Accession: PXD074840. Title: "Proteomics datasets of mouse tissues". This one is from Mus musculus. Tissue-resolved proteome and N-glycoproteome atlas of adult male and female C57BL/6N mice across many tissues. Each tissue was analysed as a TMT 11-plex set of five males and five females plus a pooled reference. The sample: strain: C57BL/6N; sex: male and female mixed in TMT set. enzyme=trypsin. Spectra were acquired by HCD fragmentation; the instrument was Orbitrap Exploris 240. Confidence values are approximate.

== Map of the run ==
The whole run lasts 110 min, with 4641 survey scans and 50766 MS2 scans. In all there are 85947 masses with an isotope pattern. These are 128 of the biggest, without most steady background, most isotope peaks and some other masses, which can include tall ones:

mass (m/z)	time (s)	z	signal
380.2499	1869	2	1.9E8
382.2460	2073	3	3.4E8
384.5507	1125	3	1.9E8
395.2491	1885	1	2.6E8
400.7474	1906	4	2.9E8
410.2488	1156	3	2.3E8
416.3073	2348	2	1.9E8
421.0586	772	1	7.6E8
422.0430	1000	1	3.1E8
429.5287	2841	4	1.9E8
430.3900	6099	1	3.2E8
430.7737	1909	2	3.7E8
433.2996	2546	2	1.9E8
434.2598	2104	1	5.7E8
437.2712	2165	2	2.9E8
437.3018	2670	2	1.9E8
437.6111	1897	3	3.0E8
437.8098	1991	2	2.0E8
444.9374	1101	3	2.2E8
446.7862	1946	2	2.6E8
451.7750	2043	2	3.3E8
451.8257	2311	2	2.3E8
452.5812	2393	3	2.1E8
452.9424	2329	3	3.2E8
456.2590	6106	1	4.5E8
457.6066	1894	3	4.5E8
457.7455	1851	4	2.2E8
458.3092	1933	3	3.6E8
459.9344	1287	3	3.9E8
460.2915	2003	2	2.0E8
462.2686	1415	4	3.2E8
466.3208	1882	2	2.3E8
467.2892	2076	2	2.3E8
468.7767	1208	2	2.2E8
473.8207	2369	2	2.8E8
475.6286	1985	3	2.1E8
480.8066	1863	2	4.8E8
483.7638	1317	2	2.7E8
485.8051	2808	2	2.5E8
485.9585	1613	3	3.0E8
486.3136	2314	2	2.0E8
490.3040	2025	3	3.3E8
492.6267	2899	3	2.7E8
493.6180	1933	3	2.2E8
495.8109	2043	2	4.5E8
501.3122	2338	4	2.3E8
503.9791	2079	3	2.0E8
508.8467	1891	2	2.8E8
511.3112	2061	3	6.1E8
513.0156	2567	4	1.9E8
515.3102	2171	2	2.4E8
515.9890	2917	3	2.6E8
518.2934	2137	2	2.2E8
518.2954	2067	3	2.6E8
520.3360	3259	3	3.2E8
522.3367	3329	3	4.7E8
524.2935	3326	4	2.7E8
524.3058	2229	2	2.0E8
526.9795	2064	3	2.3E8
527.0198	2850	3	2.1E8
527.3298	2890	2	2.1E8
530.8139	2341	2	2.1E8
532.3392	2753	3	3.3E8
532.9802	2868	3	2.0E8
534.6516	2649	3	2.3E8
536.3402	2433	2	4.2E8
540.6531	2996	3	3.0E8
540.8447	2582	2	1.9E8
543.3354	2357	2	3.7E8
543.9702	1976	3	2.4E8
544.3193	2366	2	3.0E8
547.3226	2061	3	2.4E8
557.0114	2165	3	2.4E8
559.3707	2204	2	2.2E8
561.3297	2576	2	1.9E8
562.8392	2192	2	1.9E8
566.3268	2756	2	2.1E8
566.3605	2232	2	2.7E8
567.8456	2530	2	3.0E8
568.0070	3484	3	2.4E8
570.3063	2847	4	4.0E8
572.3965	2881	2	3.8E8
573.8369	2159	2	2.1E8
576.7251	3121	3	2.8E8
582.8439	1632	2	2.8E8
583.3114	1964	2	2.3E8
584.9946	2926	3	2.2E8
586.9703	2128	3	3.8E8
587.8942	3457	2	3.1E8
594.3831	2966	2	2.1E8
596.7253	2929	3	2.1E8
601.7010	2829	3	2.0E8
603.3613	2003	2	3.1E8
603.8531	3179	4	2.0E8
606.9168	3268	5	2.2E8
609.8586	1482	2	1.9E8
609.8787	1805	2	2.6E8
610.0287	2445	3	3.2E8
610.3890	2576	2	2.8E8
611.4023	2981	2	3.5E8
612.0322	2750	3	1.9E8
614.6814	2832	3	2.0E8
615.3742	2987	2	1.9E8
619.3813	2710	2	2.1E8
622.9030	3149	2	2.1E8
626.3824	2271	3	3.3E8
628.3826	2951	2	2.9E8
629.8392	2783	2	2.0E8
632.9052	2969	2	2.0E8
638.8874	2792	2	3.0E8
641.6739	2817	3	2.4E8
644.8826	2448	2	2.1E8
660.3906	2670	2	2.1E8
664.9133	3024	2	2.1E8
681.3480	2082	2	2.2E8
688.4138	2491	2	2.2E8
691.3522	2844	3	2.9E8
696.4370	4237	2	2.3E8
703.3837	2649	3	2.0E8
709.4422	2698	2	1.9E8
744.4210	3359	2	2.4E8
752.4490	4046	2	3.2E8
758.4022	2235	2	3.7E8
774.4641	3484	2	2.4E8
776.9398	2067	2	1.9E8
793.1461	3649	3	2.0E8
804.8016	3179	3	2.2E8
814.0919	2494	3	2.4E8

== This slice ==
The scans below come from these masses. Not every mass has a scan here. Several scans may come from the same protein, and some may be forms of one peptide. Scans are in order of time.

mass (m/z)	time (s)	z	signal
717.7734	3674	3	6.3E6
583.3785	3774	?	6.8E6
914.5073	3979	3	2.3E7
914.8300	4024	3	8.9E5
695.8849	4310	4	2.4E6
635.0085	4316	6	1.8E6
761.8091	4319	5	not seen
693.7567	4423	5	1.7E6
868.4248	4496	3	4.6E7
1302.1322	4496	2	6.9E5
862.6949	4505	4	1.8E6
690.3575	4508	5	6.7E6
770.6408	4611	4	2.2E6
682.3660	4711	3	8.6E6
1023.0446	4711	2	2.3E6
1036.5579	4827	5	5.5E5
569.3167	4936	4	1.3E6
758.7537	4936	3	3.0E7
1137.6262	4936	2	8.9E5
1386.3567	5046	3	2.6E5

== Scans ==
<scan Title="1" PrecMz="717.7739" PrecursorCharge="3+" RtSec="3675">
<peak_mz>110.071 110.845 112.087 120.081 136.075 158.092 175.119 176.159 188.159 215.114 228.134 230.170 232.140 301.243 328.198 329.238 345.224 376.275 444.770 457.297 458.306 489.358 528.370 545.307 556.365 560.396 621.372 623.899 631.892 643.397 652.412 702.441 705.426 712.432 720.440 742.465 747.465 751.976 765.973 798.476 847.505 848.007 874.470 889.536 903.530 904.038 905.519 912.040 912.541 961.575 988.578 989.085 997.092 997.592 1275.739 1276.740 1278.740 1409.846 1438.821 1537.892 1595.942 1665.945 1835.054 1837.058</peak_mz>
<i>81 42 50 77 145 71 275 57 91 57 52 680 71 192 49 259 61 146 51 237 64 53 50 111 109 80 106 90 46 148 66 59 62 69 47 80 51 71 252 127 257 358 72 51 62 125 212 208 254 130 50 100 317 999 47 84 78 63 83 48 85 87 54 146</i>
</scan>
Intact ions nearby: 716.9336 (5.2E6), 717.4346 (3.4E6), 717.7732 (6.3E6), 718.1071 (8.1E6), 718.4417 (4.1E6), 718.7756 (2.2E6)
Suggested sequence: [+229.1629]-VQVSVFK[+229.1629]GQVYILGR, probability 99%
Source protein: Argininosuccinate synthase (Ass1, P16460)
Peak assignments: imm R-NH3 (112.087), imm F (120.081), imm Y (136.075), y1-NH3 (158.092), y1 (175.119), y2-NH3 (215.114), int. QV (228.134), tag ion (230.170), y2 (232.140), a1 (301.243), y3-NH3 (328.198), b1 (329.238), y3 (345.224), b2 (457.297), y4 (458.306), a3 (528.370), b3 (556.365), y5 (621.372), b7^2 (623.899), y9^2 (631.892), b4 (643.397), b8^2 (652.412), y10^2 (705.426), y6 (720.440), b5 (742.465), b10^2 (765.973), y12^2 (798.476), b11^2 (847.505), y13^2 (848.007), b6 (889.536), y14-NH3^2 (903.530), b12^2 (904.038), y8 (905.519), y14^2 (912.040), y14^2 iso1 (912.541), y10 (1409.846), y12 (1595.942)

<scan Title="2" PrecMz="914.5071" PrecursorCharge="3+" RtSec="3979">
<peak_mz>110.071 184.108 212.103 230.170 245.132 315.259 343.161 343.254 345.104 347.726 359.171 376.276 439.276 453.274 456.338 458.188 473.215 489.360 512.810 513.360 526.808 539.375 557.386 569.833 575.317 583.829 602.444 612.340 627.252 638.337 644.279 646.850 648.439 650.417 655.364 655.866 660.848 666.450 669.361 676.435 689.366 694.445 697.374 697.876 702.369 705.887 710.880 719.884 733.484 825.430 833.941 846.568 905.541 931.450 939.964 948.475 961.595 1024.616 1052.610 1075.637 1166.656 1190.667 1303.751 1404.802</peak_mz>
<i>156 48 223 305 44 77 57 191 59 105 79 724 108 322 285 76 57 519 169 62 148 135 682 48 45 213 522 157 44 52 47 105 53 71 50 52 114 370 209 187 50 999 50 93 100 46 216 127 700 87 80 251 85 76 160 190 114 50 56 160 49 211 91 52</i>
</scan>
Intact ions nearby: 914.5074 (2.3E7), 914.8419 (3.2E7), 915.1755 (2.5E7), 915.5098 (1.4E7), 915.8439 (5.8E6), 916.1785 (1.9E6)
Suggested sequence: [+229.1629]-IITHPNFNGNTLDNDIMLIK[+229.1629], probability 99%
Source protein: Trypsin (P00761, Sus scrofa), a common contaminant
Peak assignments: imm H (110.071), int. PN-CO (184.108), int. PN (212.103), tag ion (230.170), int. IM (245.132), a1 (315.259), int. LDN (343.161), b1 (343.254), int. DND (345.104), b4^2 (347.726), int. PNF (359.171), y1 (376.276), b6^2 (453.274), b2 (456.338), int. LDND (458.188), int. PNFN (473.215), y2 (489.360), b7^2 (526.808), b3-H2O (539.375), b3 (557.386), b8-NH3^2 (575.317), b8^2 (583.829), y3 (602.444), b9^2 (612.340), int. PNFNGN (644.279), b10-NH3^2 (660.848), a4 (666.450), b10^2 (669.361), b4-H2O (676.435), b4 (694.445), b11-H2O^2 (710.880), b11^2 (719.884), y4 (733.484), b13-NH3^2 (825.430), b13^2 (833.941), y5 (846.568), b6 (905.541), b15-NH3^2 (939.964), b15^2 (948.475), y6 (961.595), a7 (1024.616), b7 (1052.610), y7 (1075.637), b8 (1166.656), y8 (1190.667), y9 (1303.751), y10 (1404.802)

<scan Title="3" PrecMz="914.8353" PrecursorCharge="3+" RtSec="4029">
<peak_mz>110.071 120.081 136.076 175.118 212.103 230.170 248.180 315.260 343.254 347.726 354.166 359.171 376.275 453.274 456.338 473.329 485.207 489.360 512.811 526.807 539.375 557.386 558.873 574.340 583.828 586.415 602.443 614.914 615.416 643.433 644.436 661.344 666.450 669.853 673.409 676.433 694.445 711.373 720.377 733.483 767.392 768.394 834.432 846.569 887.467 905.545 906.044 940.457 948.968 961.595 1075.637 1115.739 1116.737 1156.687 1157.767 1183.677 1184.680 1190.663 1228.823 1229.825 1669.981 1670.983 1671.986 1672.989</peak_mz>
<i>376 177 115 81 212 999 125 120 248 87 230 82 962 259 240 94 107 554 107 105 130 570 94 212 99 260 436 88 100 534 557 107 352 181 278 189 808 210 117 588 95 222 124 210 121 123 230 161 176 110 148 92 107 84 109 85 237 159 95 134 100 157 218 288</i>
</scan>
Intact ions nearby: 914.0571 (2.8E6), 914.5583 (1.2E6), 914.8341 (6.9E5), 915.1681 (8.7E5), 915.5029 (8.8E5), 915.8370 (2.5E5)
Compared with scan 2, the neutral mass is about 0.98 Da heavier. Recurring here: that scan's y1, y2, y3, y4, y5, y6, y7 and y8. Moved by the same mass, divided by the ion's charge: that scan's b10^2 to 669.853, b11^2 to 720.377, b13^2 to 834.432, b15^2 to 948.968.
Suggested sequence: [+229.1629]-IITHPNFNGN[+0.9840]TLDNDIMLIK[+229.1629], probability 75%; [+229.1629]-IITHPNFN[+0.9840]GNTLDNDIMLIK[+229.1629], probability 20%
Positional isomers that this scan does not fully resolve.
Source protein: Trypsin (P00761, Sus scrofa), a common contaminant
Peak assignments, taking the likeliest candidate: imm H (110.071), imm F (120.081), int. PN (212.103), tag ion (230.170), a1 (315.260), b1 (343.254), b4^2 (347.726), int. PNF (359.171), y1 (376.275), b6^2 (453.274), b2 (456.338), y2 (489.360), b7^2 (526.807), b3-H2O (539.375), b3 (557.386), b8^2 (583.828), y3 (602.443), b10-NH3^2 (661.344), a4 (666.450), b10^2 (669.853), b4-H2O (676.433), b4 (694.445), b11-H2O^2 (711.373), b11^2 (720.377), y4 (733.483), b13^2 (834.432), y5 (846.569), b6 (905.545), b15-NH3^2 (940.457), b15^2 (948.968), y6 (961.595), y7 (1075.637), y8 (1190.663)

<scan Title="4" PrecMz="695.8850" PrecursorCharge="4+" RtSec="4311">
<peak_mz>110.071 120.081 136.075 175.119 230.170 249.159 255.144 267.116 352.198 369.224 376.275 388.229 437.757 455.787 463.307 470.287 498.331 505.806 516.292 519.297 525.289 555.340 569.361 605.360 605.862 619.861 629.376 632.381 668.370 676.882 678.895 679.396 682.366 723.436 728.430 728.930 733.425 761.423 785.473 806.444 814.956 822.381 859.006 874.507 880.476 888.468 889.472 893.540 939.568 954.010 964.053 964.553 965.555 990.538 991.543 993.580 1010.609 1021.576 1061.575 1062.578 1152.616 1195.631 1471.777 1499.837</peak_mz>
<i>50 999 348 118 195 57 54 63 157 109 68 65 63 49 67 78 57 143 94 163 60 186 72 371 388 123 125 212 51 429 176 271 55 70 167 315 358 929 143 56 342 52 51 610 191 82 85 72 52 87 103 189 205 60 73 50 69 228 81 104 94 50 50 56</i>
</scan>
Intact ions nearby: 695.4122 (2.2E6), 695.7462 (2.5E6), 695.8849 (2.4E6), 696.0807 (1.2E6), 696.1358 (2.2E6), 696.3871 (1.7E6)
Suggested sequence: [+229.1629]-TTSLELFMYLNEVAGK[+229.1629]HGVGR, probability 99%
Source protein: Argininosuccinate synthase (Ass1, P16460)
Peak assignments: imm H (110.071), imm F (120.081), imm Y (136.075), y1 (175.119), tag ion (230.170), y4 (388.229), y7^2 (470.287), y8^2 (505.806), b3 (519.297), y5 (525.289), y9^2 (555.340), y10^2 (619.861), b4 (632.381), y11-NH3^2 (668.370), y11^2 (676.882), y12^2 (733.425), b5 (761.423), y13-NH3^2 (806.444), y13^2 (814.956), b6 (874.507), y14^2 (880.476), y7 (939.568), y15^2 (954.010), y8-NH3 (993.580), y8 (1010.609), b7 (1021.576), b8 (1152.616)
Probably co-isolated: [+229.1629]-SLRPGVAIADFVIFPPR (3+), giving y3 (369.224), y4 (516.292), y5 (629.376), y8 (990.538), y9 (1061.575)

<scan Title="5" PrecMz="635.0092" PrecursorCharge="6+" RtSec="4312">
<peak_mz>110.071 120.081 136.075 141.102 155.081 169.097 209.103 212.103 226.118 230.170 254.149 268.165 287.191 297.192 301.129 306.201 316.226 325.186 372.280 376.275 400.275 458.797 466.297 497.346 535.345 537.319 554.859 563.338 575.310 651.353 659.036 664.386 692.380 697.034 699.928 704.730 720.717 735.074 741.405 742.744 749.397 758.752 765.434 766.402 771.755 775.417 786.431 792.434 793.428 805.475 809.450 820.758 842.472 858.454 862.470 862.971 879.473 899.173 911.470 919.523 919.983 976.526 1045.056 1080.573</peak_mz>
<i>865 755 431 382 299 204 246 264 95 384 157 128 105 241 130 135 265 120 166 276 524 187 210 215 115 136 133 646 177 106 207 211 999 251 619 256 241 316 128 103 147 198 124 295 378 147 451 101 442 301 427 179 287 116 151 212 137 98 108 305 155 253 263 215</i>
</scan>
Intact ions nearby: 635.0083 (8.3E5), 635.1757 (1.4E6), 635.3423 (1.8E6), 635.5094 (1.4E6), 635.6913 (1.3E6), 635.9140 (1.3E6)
Suggested sequence: [+229.1629]-GIYETPAGTILYHAHLDIEAFTMDREVRK[+229.1629], probability 99%
Source protein: Argininosuccinate synthase (Ass1, P16460)
Peak assignments: imm H (110.071), imm F (120.081), imm Y (136.075), int. PA-CO (141.102), int. PA (169.097), int. HA (209.103), int. PAG (226.118), tag ion (230.170), b1 (287.191), int. YH (301.129), y5^3 (306.201), y3^2 (316.226), a2 (372.280), y1 (376.275), b2 (400.275), y5^2 (458.797), a3 (535.345), b3 (563.338), y14^3 (651.353), a4 (664.386), b4 (692.380), y15^3 (697.034), y16^3 (720.717), y10^2 (741.405), a5 (765.434), y17^3 (766.402), b5 (793.428), y18^3 (820.758), y19^3 (858.454), y12^2 (862.470), y12^2 iso1 (862.971), y13-NH3^2 (911.470), y13^2 (919.983), y14^2 (976.526), y15^2 (1045.056), y16^2 (1080.573)

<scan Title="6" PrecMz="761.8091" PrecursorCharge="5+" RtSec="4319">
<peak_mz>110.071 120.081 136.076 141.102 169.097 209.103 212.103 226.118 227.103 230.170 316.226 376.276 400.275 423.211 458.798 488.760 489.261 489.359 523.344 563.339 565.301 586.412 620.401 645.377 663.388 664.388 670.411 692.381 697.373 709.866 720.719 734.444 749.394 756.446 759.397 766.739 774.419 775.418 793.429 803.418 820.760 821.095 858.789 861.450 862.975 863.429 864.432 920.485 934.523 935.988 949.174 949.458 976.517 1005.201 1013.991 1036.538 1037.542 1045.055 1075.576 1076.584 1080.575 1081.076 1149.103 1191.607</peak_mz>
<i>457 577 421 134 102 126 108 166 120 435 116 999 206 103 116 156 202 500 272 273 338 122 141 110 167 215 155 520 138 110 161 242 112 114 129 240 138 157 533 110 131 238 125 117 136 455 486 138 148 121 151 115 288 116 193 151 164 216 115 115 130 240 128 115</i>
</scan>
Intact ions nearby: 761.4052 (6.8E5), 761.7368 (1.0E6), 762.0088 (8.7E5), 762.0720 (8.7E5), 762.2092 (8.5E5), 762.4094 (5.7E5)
The same neutral mass as scan 5, at another charge and at about the same time. Recurring here: scan 5's b5, y1, y3^2, y5^2, y15^2, y16^2, y16^3 and y18^3.
Suggested sequence: [+229.1629]-GIYETPAGTILYHAHLDIEAFTMDREVRK[+229.1629], probability 90%
Source protein: Argininosuccinate synthase (Ass1, P16460)
Peak assignments: imm H (110.071), imm F (120.081), imm Y (136.076), int. PA-CO (141.102), int. PA (169.097), int. HA (209.103), int. PAG (226.118), tag ion (230.170), y3^2 (316.226), y1 (376.276), b2 (400.275), y5^2 (458.798), b3 (563.339), a4 (664.388), b4 (692.381), y9-NH3^2 (697.373), y16^3 (720.719), b5 (793.429), y18^3 (820.760), y18^3 iso1 (821.095), y15-NH3^2 (1036.538), y15^2 (1045.055), y16^2 (1080.575), y16^2 iso1 (1081.076), y17^2 (1149.103)
Probably co-isolated: [+229.1629]-MGFPSNIVDSAAENMIK[+229.1629] (3+), giving y2 (489.359), b3 (565.301), y3 (620.401), y4 (734.444), b6 (863.429), y6 (934.523), b7 (976.517), b8 (1075.576)

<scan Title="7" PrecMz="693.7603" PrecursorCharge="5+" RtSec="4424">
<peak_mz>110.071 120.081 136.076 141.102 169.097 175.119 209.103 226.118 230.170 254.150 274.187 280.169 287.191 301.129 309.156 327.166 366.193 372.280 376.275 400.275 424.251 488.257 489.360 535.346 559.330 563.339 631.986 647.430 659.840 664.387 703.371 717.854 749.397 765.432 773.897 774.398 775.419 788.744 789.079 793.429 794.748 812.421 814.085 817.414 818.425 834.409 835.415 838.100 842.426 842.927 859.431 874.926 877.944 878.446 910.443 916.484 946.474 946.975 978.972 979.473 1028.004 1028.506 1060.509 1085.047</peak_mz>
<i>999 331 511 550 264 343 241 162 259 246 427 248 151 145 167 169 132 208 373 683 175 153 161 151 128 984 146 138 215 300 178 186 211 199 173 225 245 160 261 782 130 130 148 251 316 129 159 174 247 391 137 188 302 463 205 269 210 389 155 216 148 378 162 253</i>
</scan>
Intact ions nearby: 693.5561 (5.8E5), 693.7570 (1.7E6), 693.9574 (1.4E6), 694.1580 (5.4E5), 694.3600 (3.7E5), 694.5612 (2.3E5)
Suggested sequence: [+229.1629]-GIYETPAGTILYHAHLDIEAFTM[+15.9949]DREVR with an M+1 precursor, probability 75%; something unlisted, probability 25%
Source protein: Argininosuccinate synthase (Ass1, P16460), if the peptide is right
Peak assignments: imm H (110.071), imm F (120.081), imm Y (136.076), y1 (175.119), int. PAG (226.118), tag ion (230.170), y2 (274.187), y4^2 (280.169), b1 (287.191), int. TPAG (327.166), a2 (372.280), b2 (400.275), a3 (535.346), y4 (559.330), b3 (563.339), a5 (765.432), b5 (793.429)

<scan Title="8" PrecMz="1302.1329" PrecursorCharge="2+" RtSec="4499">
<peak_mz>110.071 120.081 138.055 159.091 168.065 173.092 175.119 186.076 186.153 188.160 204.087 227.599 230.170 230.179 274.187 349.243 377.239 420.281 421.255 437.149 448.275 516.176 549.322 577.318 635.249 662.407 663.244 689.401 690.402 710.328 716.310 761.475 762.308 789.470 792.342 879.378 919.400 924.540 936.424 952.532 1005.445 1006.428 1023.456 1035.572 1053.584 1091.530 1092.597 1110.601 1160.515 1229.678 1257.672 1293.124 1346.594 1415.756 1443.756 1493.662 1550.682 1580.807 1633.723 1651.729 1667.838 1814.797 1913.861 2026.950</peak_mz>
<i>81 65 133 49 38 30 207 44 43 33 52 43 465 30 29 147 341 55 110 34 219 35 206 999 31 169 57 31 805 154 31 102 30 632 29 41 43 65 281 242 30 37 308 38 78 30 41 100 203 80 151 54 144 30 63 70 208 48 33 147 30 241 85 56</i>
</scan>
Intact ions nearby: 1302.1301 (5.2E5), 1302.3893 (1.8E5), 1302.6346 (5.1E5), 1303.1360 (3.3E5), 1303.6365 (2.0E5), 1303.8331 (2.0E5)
Suggested sequence: [+229.1629]-FAELVYTGFWHSPEC[+57.0215]EFVR, probability 99%
Source protein: Argininosuccinate synthase (Ass1, P16460)
Peak assignments: imm H (110.071), imm F (120.081), imm W (159.091), y1 (175.119), tag ion (230.170), y2 (274.187), a1 (349.243), b1 (377.239), a2 (420.281), y3 (421.255), int. C[+57.0215]EF (437.149), b2 (448.275), int. PEC[+57.0215]E (516.176), a3 (549.322), b3 (577.318), a4 (662.407), int. PEC[+57.0215]EF (663.244), b4 (690.402), y5 (710.328), a5 (761.475), int. PEC[+57.0215]EFV (762.308), b5 (789.470), y7-NH3 (919.400), a6 (924.540), y7 (936.424), b6 (952.532), y8-H2O (1005.445), y8-NH3 (1006.428), y8 (1023.456), b7-H2O (1035.572), b7 (1053.584), b8-H2O (1092.597), b8 (1110.601), y9 (1160.515), a9 (1229.678), b9 (1257.672), p-H2O^2 (1293.124), y10 (1346.594), a10 (1415.756), b10 (1443.756), y11 (1493.662), y12 (1550.682), b11 (1580.807), y13-H2O (1633.723), y13 (1651.729), b12 (1667.838), y14 (1814.797), y15 (1913.861), y16 (2026.950)

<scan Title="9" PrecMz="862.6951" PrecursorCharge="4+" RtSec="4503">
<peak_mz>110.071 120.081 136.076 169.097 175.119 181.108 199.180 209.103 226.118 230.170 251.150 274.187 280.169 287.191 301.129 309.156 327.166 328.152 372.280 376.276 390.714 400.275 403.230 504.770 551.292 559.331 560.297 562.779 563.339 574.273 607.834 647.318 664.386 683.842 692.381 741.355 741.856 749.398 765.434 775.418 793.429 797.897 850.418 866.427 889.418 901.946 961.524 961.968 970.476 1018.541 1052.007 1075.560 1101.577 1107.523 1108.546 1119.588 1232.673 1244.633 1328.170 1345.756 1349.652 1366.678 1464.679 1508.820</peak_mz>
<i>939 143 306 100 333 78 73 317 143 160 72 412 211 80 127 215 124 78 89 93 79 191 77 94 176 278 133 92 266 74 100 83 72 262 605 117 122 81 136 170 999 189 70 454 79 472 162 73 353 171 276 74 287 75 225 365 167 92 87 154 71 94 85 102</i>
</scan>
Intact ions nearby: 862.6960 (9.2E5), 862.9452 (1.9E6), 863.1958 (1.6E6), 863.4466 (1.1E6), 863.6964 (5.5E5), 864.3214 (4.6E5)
Relative to scan 6, the neutral mass is about 357.26 Da lighter. The peaks in common include scan 6's b2, b3, b4 and b5. Shifted by that mass, divided by the ion's charge: scan 6's y5^2 to 280.169 (y4^2 here), y15^2 to 866.427 (y14^2 here), y16^2 to 901.946 (y15^2 here), y17^2 to 970.476 (y16^2 here).
Suggested sequence: [+229.1629]-GIYETPAGTILYHAHLDIEAFTMDREVR, probability 99%
Source protein: Argininosuccinate synthase (Ass1, P16460)
Peak assignments: imm H (110.071), imm F (120.081), imm Y (136.076), int. PA (169.097), y1 (175.119), int. HA-CO (181.108), int. HA (209.103), int. PAG (226.118), tag ion (230.170), int. HL (251.150), y2 (274.187), y4^2 (280.169), b1 (287.191), int. YH (301.129), int. TPAG (327.166), int. ETP (328.152), a2 (372.280), b2 (400.275), y3 (403.230), y4 (559.331), y9^2 (562.779), b3 (563.339), y16^3 (647.318), a4 (664.386), y11^2 (683.842), b4 (692.381), y12^2 (741.355), y12^2 iso1 (741.856), a5 (765.434), b5 (793.429), y13^2 (797.897), y14^2 (866.427), y7-NH3 (889.418), y15^2 (901.946), b7 (961.524), y16-NH3^2 (961.968), y16^2 (970.476), b8 (1018.541), y17^2 (1052.007), b9-H2O (1101.577), y9-NH3 (1107.523), y18^2 (1108.546), b9 (1119.588), b10 (1232.673), y23^2 (1328.170), b11 (1345.756), y11-NH3 (1349.652), y11 (1366.678), y12-NH3 (1464.679), b12 (1508.820)

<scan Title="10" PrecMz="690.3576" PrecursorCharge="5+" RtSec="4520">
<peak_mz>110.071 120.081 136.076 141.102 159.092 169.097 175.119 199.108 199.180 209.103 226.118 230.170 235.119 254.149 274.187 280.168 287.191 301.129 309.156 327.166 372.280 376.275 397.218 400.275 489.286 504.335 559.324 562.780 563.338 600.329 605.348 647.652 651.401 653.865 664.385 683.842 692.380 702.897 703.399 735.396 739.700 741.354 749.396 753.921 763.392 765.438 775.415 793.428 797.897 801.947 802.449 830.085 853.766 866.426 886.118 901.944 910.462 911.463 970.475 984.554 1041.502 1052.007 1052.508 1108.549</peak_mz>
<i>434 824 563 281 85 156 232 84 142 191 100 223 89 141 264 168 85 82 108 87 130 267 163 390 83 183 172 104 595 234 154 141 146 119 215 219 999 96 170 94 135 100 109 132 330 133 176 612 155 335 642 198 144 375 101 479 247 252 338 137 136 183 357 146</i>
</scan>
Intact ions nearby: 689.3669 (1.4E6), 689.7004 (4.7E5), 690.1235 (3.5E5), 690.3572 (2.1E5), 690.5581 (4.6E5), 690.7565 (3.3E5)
The same neutral mass as scan 9, at another charge and at about the same time. Shared peaks include scan 9's y11^2, y12^2, y13^2, y14^2, y15^2, y16^2, y17^2 and y18^2.
Suggested sequence: [+229.1629]-GIYETPAGTILYHAHLDIEAFTMDREVR, probability 99%
Source protein: Argininosuccinate synthase (Ass1, P16460)
Peak assignments: imm H (110.071), imm F (120.081), imm Y (136.076), int. PA-CO (141.102), int. PA (169.097), y1 (175.119), int. TP (199.108), int. HA (209.103), int. PAG (226.118), tag ion (230.170), y2 (274.187), y4^2 (280.168), b1 (287.191), int. YH (301.129), int. TPAG (327.166), a2 (372.280), b2 (400.275), y4 (559.324), y9^2 (562.780), b3 (563.338), a4 (664.385), y11^2 (683.842), b4 (692.380), y12^2 (741.354), a5 (765.438), b5 (793.428), y13^2 (797.897), y14^2 (866.426), y15^2 (901.944), y16^2 (970.475), y17^2 (1052.007), y17^2 iso1 (1052.508), y18^2 (1108.549)
Probably co-isolated: [+229.1629]-NQAGYFMLPTVITDIK[+229.1629]DESR (4+), giving b4 (600.329), b5 (763.392), b6 (910.462), b7 (1041.502)

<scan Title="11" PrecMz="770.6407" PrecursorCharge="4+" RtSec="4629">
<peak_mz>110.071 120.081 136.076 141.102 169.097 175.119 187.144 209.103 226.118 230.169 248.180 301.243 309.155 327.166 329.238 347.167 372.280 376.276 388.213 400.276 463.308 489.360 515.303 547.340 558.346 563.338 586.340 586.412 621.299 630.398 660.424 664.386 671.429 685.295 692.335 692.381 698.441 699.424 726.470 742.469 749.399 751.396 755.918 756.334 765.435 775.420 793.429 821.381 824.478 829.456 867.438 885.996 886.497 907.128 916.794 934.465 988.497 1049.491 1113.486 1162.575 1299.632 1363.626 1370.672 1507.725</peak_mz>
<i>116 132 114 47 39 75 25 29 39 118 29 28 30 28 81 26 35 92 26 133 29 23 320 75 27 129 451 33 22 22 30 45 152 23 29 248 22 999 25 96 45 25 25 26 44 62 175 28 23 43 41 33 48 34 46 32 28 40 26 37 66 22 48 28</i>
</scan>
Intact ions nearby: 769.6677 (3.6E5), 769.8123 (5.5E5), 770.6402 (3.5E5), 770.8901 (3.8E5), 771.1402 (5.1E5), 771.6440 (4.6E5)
Compared with scan 9, this peptide measures about 368.22 Da lighter. Recurring here: scan 9's b2, b3, b4, b5 and y1.
Suggested sequence: [+229.1629]-GIYETPAGTILYHAHLDIEAFTM[+15.9949]DR, probability 90%
Source protein: Argininosuccinate synthase (Ass1, P16460)
Peak assignments: imm H (110.071), imm F (120.081), imm Y (136.076), y1 (175.119), int. PAG (226.118), tag ion (230.169), int. TPAG (327.166), a2 (372.280), b2 (400.276), b3 (563.338), y5-CH4SO (621.299), a4 (664.386), y5 (685.295), y6-CH4SO (692.335), b4 (692.381), y6 (756.334), a5 (765.435), b5 (793.429), y7-CH4SO (821.381), y8-CH4SO (934.465), y9-CH4SO (1049.491), y9 (1113.486), y10-CH4SO (1162.575), y11-CH4SO (1299.632), y11 (1363.626), y12-CH4SO (1370.672), y13-CH4SO (1507.725)

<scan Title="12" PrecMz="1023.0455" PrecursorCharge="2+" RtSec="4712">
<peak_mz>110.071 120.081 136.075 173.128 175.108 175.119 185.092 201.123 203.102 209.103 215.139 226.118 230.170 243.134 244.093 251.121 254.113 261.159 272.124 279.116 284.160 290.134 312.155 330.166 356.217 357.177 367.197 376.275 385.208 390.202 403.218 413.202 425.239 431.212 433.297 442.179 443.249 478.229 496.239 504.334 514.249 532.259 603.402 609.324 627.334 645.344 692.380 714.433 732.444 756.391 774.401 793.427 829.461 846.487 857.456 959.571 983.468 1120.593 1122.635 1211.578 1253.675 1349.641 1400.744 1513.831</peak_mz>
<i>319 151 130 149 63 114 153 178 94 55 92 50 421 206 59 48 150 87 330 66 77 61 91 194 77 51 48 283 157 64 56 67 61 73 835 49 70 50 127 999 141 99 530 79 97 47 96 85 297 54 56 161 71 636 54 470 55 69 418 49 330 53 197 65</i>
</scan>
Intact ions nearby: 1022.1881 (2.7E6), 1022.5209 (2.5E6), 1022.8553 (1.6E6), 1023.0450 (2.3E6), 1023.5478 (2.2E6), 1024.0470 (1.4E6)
Suggested sequence: TTSLELFMYLNEVAGK[+229.1629], probability 99%
Source protein: Argininosuccinate synthase (Ass1, P16460)
Peak assignments: imm F (120.081), imm Y (136.075), int. SL-CO (173.128), a2 (175.108), b2-H2O (185.092), int. SL (201.123), b2 (203.102), int. LE-CO (215.139), tag ion (230.170), int. LE (243.134), int. NE (244.093), int. FM-CO (251.121), int. LF (261.159), b3-H2O (272.124), int. FM (279.116), b3 (290.134), int. SLE-H2O (312.155), int. SLE (330.166), int. LEL (356.217), int. LNE (357.177), y1 (376.275), b4-H2O (385.208), int. ELF (390.202), b4 (403.218), int. TSLE (431.212), y2 (433.297), int. FMY (442.179), int. SLEL (443.249), y3 (504.334), b5-H2O (514.249), b5 (532.259), y4 (603.402), b6 (645.344), y5-H2O (714.433), y5 (732.444), b7-H2O (774.401), y6-NH3 (829.461), y6 (846.487), y7 (959.571), y8 (1122.635), y9 (1253.675), y10 (1400.744), y11 (1513.831)

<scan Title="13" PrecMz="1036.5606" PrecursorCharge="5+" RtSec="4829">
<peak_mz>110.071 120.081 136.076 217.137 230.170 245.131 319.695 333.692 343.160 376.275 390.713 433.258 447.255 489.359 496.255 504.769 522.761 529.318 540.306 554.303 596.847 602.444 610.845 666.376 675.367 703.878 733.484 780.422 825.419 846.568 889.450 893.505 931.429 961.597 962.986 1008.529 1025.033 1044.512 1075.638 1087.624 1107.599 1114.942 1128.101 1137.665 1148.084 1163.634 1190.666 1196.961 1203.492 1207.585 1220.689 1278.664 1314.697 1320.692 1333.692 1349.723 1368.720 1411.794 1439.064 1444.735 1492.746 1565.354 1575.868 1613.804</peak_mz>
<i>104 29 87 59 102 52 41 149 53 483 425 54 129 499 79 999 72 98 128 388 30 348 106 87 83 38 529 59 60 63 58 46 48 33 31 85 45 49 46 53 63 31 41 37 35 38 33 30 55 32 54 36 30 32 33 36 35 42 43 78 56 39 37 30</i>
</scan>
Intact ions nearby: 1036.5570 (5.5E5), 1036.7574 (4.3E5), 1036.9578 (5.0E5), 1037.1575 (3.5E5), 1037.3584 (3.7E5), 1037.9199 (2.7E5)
Against scan 2, the neutral mass is about 2437.27 Da heavier. Recurring here: that scan's y1, y2, y3, y4, y5, y6, y7 and y8.
Suggested sequence: [+229.1629]-LGEHNIDVLEGNEQFINAAK[+229.1629]IITH[+15.9949]PNFNGNTLDNDIMLIK[+229.1629], probability 60%; [+229.1629]-LGEHNIDVLEGNEQFINAAK[+229.1629]IITHP[+15.9949]NFNGNTLDNDIMLIK[+229.1629], probability 35%
Positional isomers that this scan does not fully resolve.
Source protein: Trypsin (P00761, Sus scrofa), a common contaminant
Peak assignments, taking the likeliest candidate: imm H (110.071), imm F (120.081), int. IM-CO (217.137), tag ion (230.170), int. IM (245.131), b4^2 (333.692), int. NID (343.160), y1 (376.275), b5^2 (390.713), b6^2 (447.255), y2 (489.359), b7-NH3^2 (496.255), b7^2 (504.769), b3 (529.318), b8^2 (554.303), y3 (602.444), b9^2 (610.845), b4 (666.376), b10^2 (675.367), b11^2 (703.878), y4 (733.484), b5 (780.422), b13^2 (825.419), y5 (846.568), b14^2 (889.450), b6 (893.505), y6 (961.597), b15^2 (962.986), b7 (1008.529), y7 (1075.638), b8 (1107.599), b26^3 (1114.942), y8 (1190.666), b9 (1220.689), b10 (1349.723), b33^3 (1368.720), y12 (1575.868)

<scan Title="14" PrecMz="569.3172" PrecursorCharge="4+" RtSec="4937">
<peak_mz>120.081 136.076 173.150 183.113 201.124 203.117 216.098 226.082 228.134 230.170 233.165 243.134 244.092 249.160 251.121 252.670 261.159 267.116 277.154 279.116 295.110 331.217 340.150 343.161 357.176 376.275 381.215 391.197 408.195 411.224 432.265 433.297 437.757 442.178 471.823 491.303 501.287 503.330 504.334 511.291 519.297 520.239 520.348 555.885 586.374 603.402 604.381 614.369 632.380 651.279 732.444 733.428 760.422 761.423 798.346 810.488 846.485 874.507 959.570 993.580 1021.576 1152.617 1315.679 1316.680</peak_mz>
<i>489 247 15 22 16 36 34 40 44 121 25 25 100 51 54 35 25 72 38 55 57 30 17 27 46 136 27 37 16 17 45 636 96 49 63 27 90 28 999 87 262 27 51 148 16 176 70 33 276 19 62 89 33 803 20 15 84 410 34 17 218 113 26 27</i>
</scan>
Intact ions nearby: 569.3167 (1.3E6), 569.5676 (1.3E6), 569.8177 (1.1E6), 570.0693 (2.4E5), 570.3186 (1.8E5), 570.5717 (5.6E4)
Compared with scan 12, this peptide measures about 229.16 Da heavier. Recurring here: that scan's y1, y2, y3, y4, y5, y6 and y7. Moved by the same mass: scan 12's b2 to 432.265, b3 to 519.297, b4 to 632.380, b5 to 761.423, b6 to 874.507.
Suggested sequence: [+229.1629]-TTSLELFMYLNEVAGK[+229.1629], probability 99%
Source protein: Argininosuccinate synthase (Ass1, P16460)
Peak assignments: imm F (120.081), imm Y (136.076), int. SL-H2O (183.113), int. SL (201.124), int. NE-CO (216.098), int. NE-H2O (226.082), int. LN (228.134), tag ion (230.170), int. LF-CO (233.165), int. LE (243.134), int. NE (244.092), int. YL-CO (249.160), int. FM-CO (251.121), y3^2 (252.670), int. LF (261.159), int. MY-CO (267.116), int. YL (277.154), int. FM (279.116), int. MY (295.110), b1 (331.217), int. NEV (343.161), int. LNE (357.176), y1 (376.275), int. YLN (391.197), int. MYL (408.195), b2 (432.265), y2 (433.297), int. FMY (442.178), a3 (491.303), b3-H2O (501.287), y3 (504.334), b3 (519.297), int. YLNE (520.239), y4-NH3 (586.374), y4 (603.402), a4 (604.381), b4-H2O (614.369), b4 (632.380), y5 (732.444), a5 (733.428), b5 (761.423), y6 (846.485), b6 (874.507), y7 (959.570), a7 (993.580), b7 (1021.576), b8 (1152.617), b9 (1315.679), b9 iso1 (1316.680)

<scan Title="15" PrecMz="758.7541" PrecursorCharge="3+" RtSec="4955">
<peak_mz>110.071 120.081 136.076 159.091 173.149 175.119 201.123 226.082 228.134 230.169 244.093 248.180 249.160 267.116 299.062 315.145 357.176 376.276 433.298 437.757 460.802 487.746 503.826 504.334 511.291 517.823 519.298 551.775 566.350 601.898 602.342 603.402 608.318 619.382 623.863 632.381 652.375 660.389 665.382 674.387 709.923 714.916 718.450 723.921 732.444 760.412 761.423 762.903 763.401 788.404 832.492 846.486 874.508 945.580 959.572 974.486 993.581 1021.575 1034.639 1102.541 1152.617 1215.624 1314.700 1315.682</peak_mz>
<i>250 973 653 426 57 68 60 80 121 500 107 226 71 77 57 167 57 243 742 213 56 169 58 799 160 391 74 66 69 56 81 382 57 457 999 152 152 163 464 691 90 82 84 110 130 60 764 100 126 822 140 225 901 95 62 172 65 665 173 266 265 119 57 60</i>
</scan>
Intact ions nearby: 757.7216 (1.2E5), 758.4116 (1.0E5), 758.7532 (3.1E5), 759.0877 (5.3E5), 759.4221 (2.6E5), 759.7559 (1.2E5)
The same neutral mass as scan 14, in a different charge state and at about the same time. Shared peaks include that scan's b9, y1, y2, y3, y4, y5, y6 and y7.
Suggested sequence: [+229.1629]-TTSLELFMYLNEVAGK[+229.1629], probability 99%
Source protein: Argininosuccinate synthase (Ass1, P16460)
Peak assignments: imm F (120.081), imm Y (136.076), int. SL (201.123), int. NE-H2O (226.082), int. LN (228.134), tag ion (230.169), int. NE (244.093), int. LNE (357.176), y1 (376.276), y2 (433.298), y3 (504.334), b3 (519.298), y4 (603.402), b4 (632.381), y5 (732.444), b5 (761.423), y6 (846.486), b6 (874.508), y7 (959.572), a7 (993.581), b7 (1021.575), b8 (1152.617), b9 (1315.682)

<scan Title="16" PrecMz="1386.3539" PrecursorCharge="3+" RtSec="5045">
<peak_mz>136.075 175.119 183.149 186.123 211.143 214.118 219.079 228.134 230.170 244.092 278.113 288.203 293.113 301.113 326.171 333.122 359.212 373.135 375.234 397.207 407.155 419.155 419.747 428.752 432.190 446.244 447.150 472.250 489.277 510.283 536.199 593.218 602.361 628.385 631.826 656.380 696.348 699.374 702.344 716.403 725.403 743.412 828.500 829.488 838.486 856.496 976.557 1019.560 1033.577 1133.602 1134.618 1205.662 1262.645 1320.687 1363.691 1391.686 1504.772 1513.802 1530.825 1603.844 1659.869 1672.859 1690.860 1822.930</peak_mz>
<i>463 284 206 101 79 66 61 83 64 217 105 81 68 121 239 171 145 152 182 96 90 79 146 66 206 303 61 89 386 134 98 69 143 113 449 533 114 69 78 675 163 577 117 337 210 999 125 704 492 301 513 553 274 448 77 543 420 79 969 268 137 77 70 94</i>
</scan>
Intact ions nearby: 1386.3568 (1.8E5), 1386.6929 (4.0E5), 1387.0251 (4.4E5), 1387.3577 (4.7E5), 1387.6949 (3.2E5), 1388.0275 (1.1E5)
Suggested sequence: [+229.1629]-ESPLSLYNEELVSMNVQGDYEPIDATGFININSLR, probability 99%
Source protein: Argininosuccinate synthase (Ass1, P16460)
Peak assignments: imm Y (136.075), y1 (175.119), int. PL-CO (183.149), int. NV-CO (186.123), int. PL (211.143), int. NV (214.118), int. SM (219.079), int. VQ (228.134), tag ion (230.170), int. NE (244.092), int. YN (278.113), y2 (288.203), int. YE (293.113), int. QGD (301.113), int. PID (326.171), int. SMN (333.122), b1 (359.212), int. NEE (373.135), y3 (375.234), int. PIDA (397.207), int. YNE (407.155), int. VSMN (432.190), b2 (446.244), y4-NH3 (472.250), y4 (489.277), int. YNEE (536.199), y5 (602.361), a4 (628.385), b4 (656.380), y6-NH3 (699.374), y6 (716.403), b5-H2O (725.403), b5 (743.412), a6 (828.500), y7 (829.488), b6-H2O (838.486), b6 (856.496), y8 (976.557), b7 (1019.560), y9 (1033.577), b8 (1133.602), y10 (1134.618), y11 (1205.662), b9 (1262.645), y12 (1320.687), a10 (1363.691), b10 (1391.686), b11 (1504.772), y14-NH3 (1513.802), y14 (1530.825), b12 (1603.844), y15 (1659.869), b13-H2O (1672.859), b13 (1690.860), y16 (1822.930)

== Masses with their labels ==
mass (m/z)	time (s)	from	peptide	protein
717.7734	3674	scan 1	[+229.1629]-VQVSVFK[+229.1629]GQVYILGR	Ass1
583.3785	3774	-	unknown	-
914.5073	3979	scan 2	[+229.1629]-IITHPNFNGNTLDNDIMLIK[+229.1629]	Trypsin (P00761) of Sus scrofa, a contaminant
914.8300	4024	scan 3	[+229.1629]-IITHPNFNGN[+0.9840]TLDNDIMLIK[+229.1629] (site uncertain)	Trypsin (P00761) of Sus scrofa, a contaminant
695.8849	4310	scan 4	[+229.1629]-TTSLELFMYLNEVAGK[+229.1629]HGVGR	Ass1
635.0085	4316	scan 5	[+229.1629]-GIYETPAGTILYHAHLDIEAFTMDREVRK[+229.1629]	Ass1
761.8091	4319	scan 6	[+229.1629]-GIYETPAGTILYHAHLDIEAFTMDREVRK[+229.1629]	Ass1
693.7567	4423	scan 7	[+229.1629]-GIYETPAGTILYHAHLDIEAFTM[+15.9949]DREVR with an M+1 precursor (uncertain)	Ass1, if the peptide is right
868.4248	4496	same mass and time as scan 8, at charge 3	[+229.1629]-FAELVYTGFWHSPEC[+57.0215]EFVR	Ass1
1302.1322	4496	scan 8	[+229.1629]-FAELVYTGFWHSPEC[+57.0215]EFVR	Ass1
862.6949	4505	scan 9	[+229.1629]-GIYETPAGTILYHAHLDIEAFTMDREVR	Ass1
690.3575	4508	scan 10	[+229.1629]-GIYETPAGTILYHAHLDIEAFTMDREVR	Ass1
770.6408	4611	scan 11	[+229.1629]-GIYETPAGTILYHAHLDIEAFTM[+15.9949]DR	Ass1
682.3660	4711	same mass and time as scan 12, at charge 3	TTSLELFMYLNEVAGK[+229.1629]	Ass1
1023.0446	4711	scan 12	TTSLELFMYLNEVAGK[+229.1629]	Ass1
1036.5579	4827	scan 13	[+229.1629]-LGEHNIDVLEGNEQFINAAK[+229.1629]IITH[+15.9949]PNFNGNTLDNDIMLIK[+229.1629] (site uncertain)	Trypsin (P00761) of Sus scrofa, a contaminant
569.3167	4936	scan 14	[+229.1629]-TTSLELFMYLNEVAGK[+229.1629]	Ass1
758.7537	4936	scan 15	[+229.1629]-TTSLELFMYLNEVAGK[+229.1629]	Ass1
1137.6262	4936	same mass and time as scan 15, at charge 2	[+229.1629]-TTSLELFMYLNEVAGK[+229.1629]	Ass1
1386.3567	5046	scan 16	[+229.1629]-ESPLSLYNEELVSMNVQGDYEPIDATGFININSLR	Ass1

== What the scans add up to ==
- Scans 1, 4, 5, 6, 8, 9, 10, 11, 12, 14, 15 and 16: 8 peptides of Argininosuccinate synthase (Ass1, P16460). These scans cover residues 245-265, 280-308, 317-335 and 349-398 of its 412 residues. Scan 7 may belong here too.
- Scans 2, 3 and 13: 2 peptides of Trypsin (P00761, Sus scrofa), a common contaminant. These scans cover residues 58-97 of its 231 residues.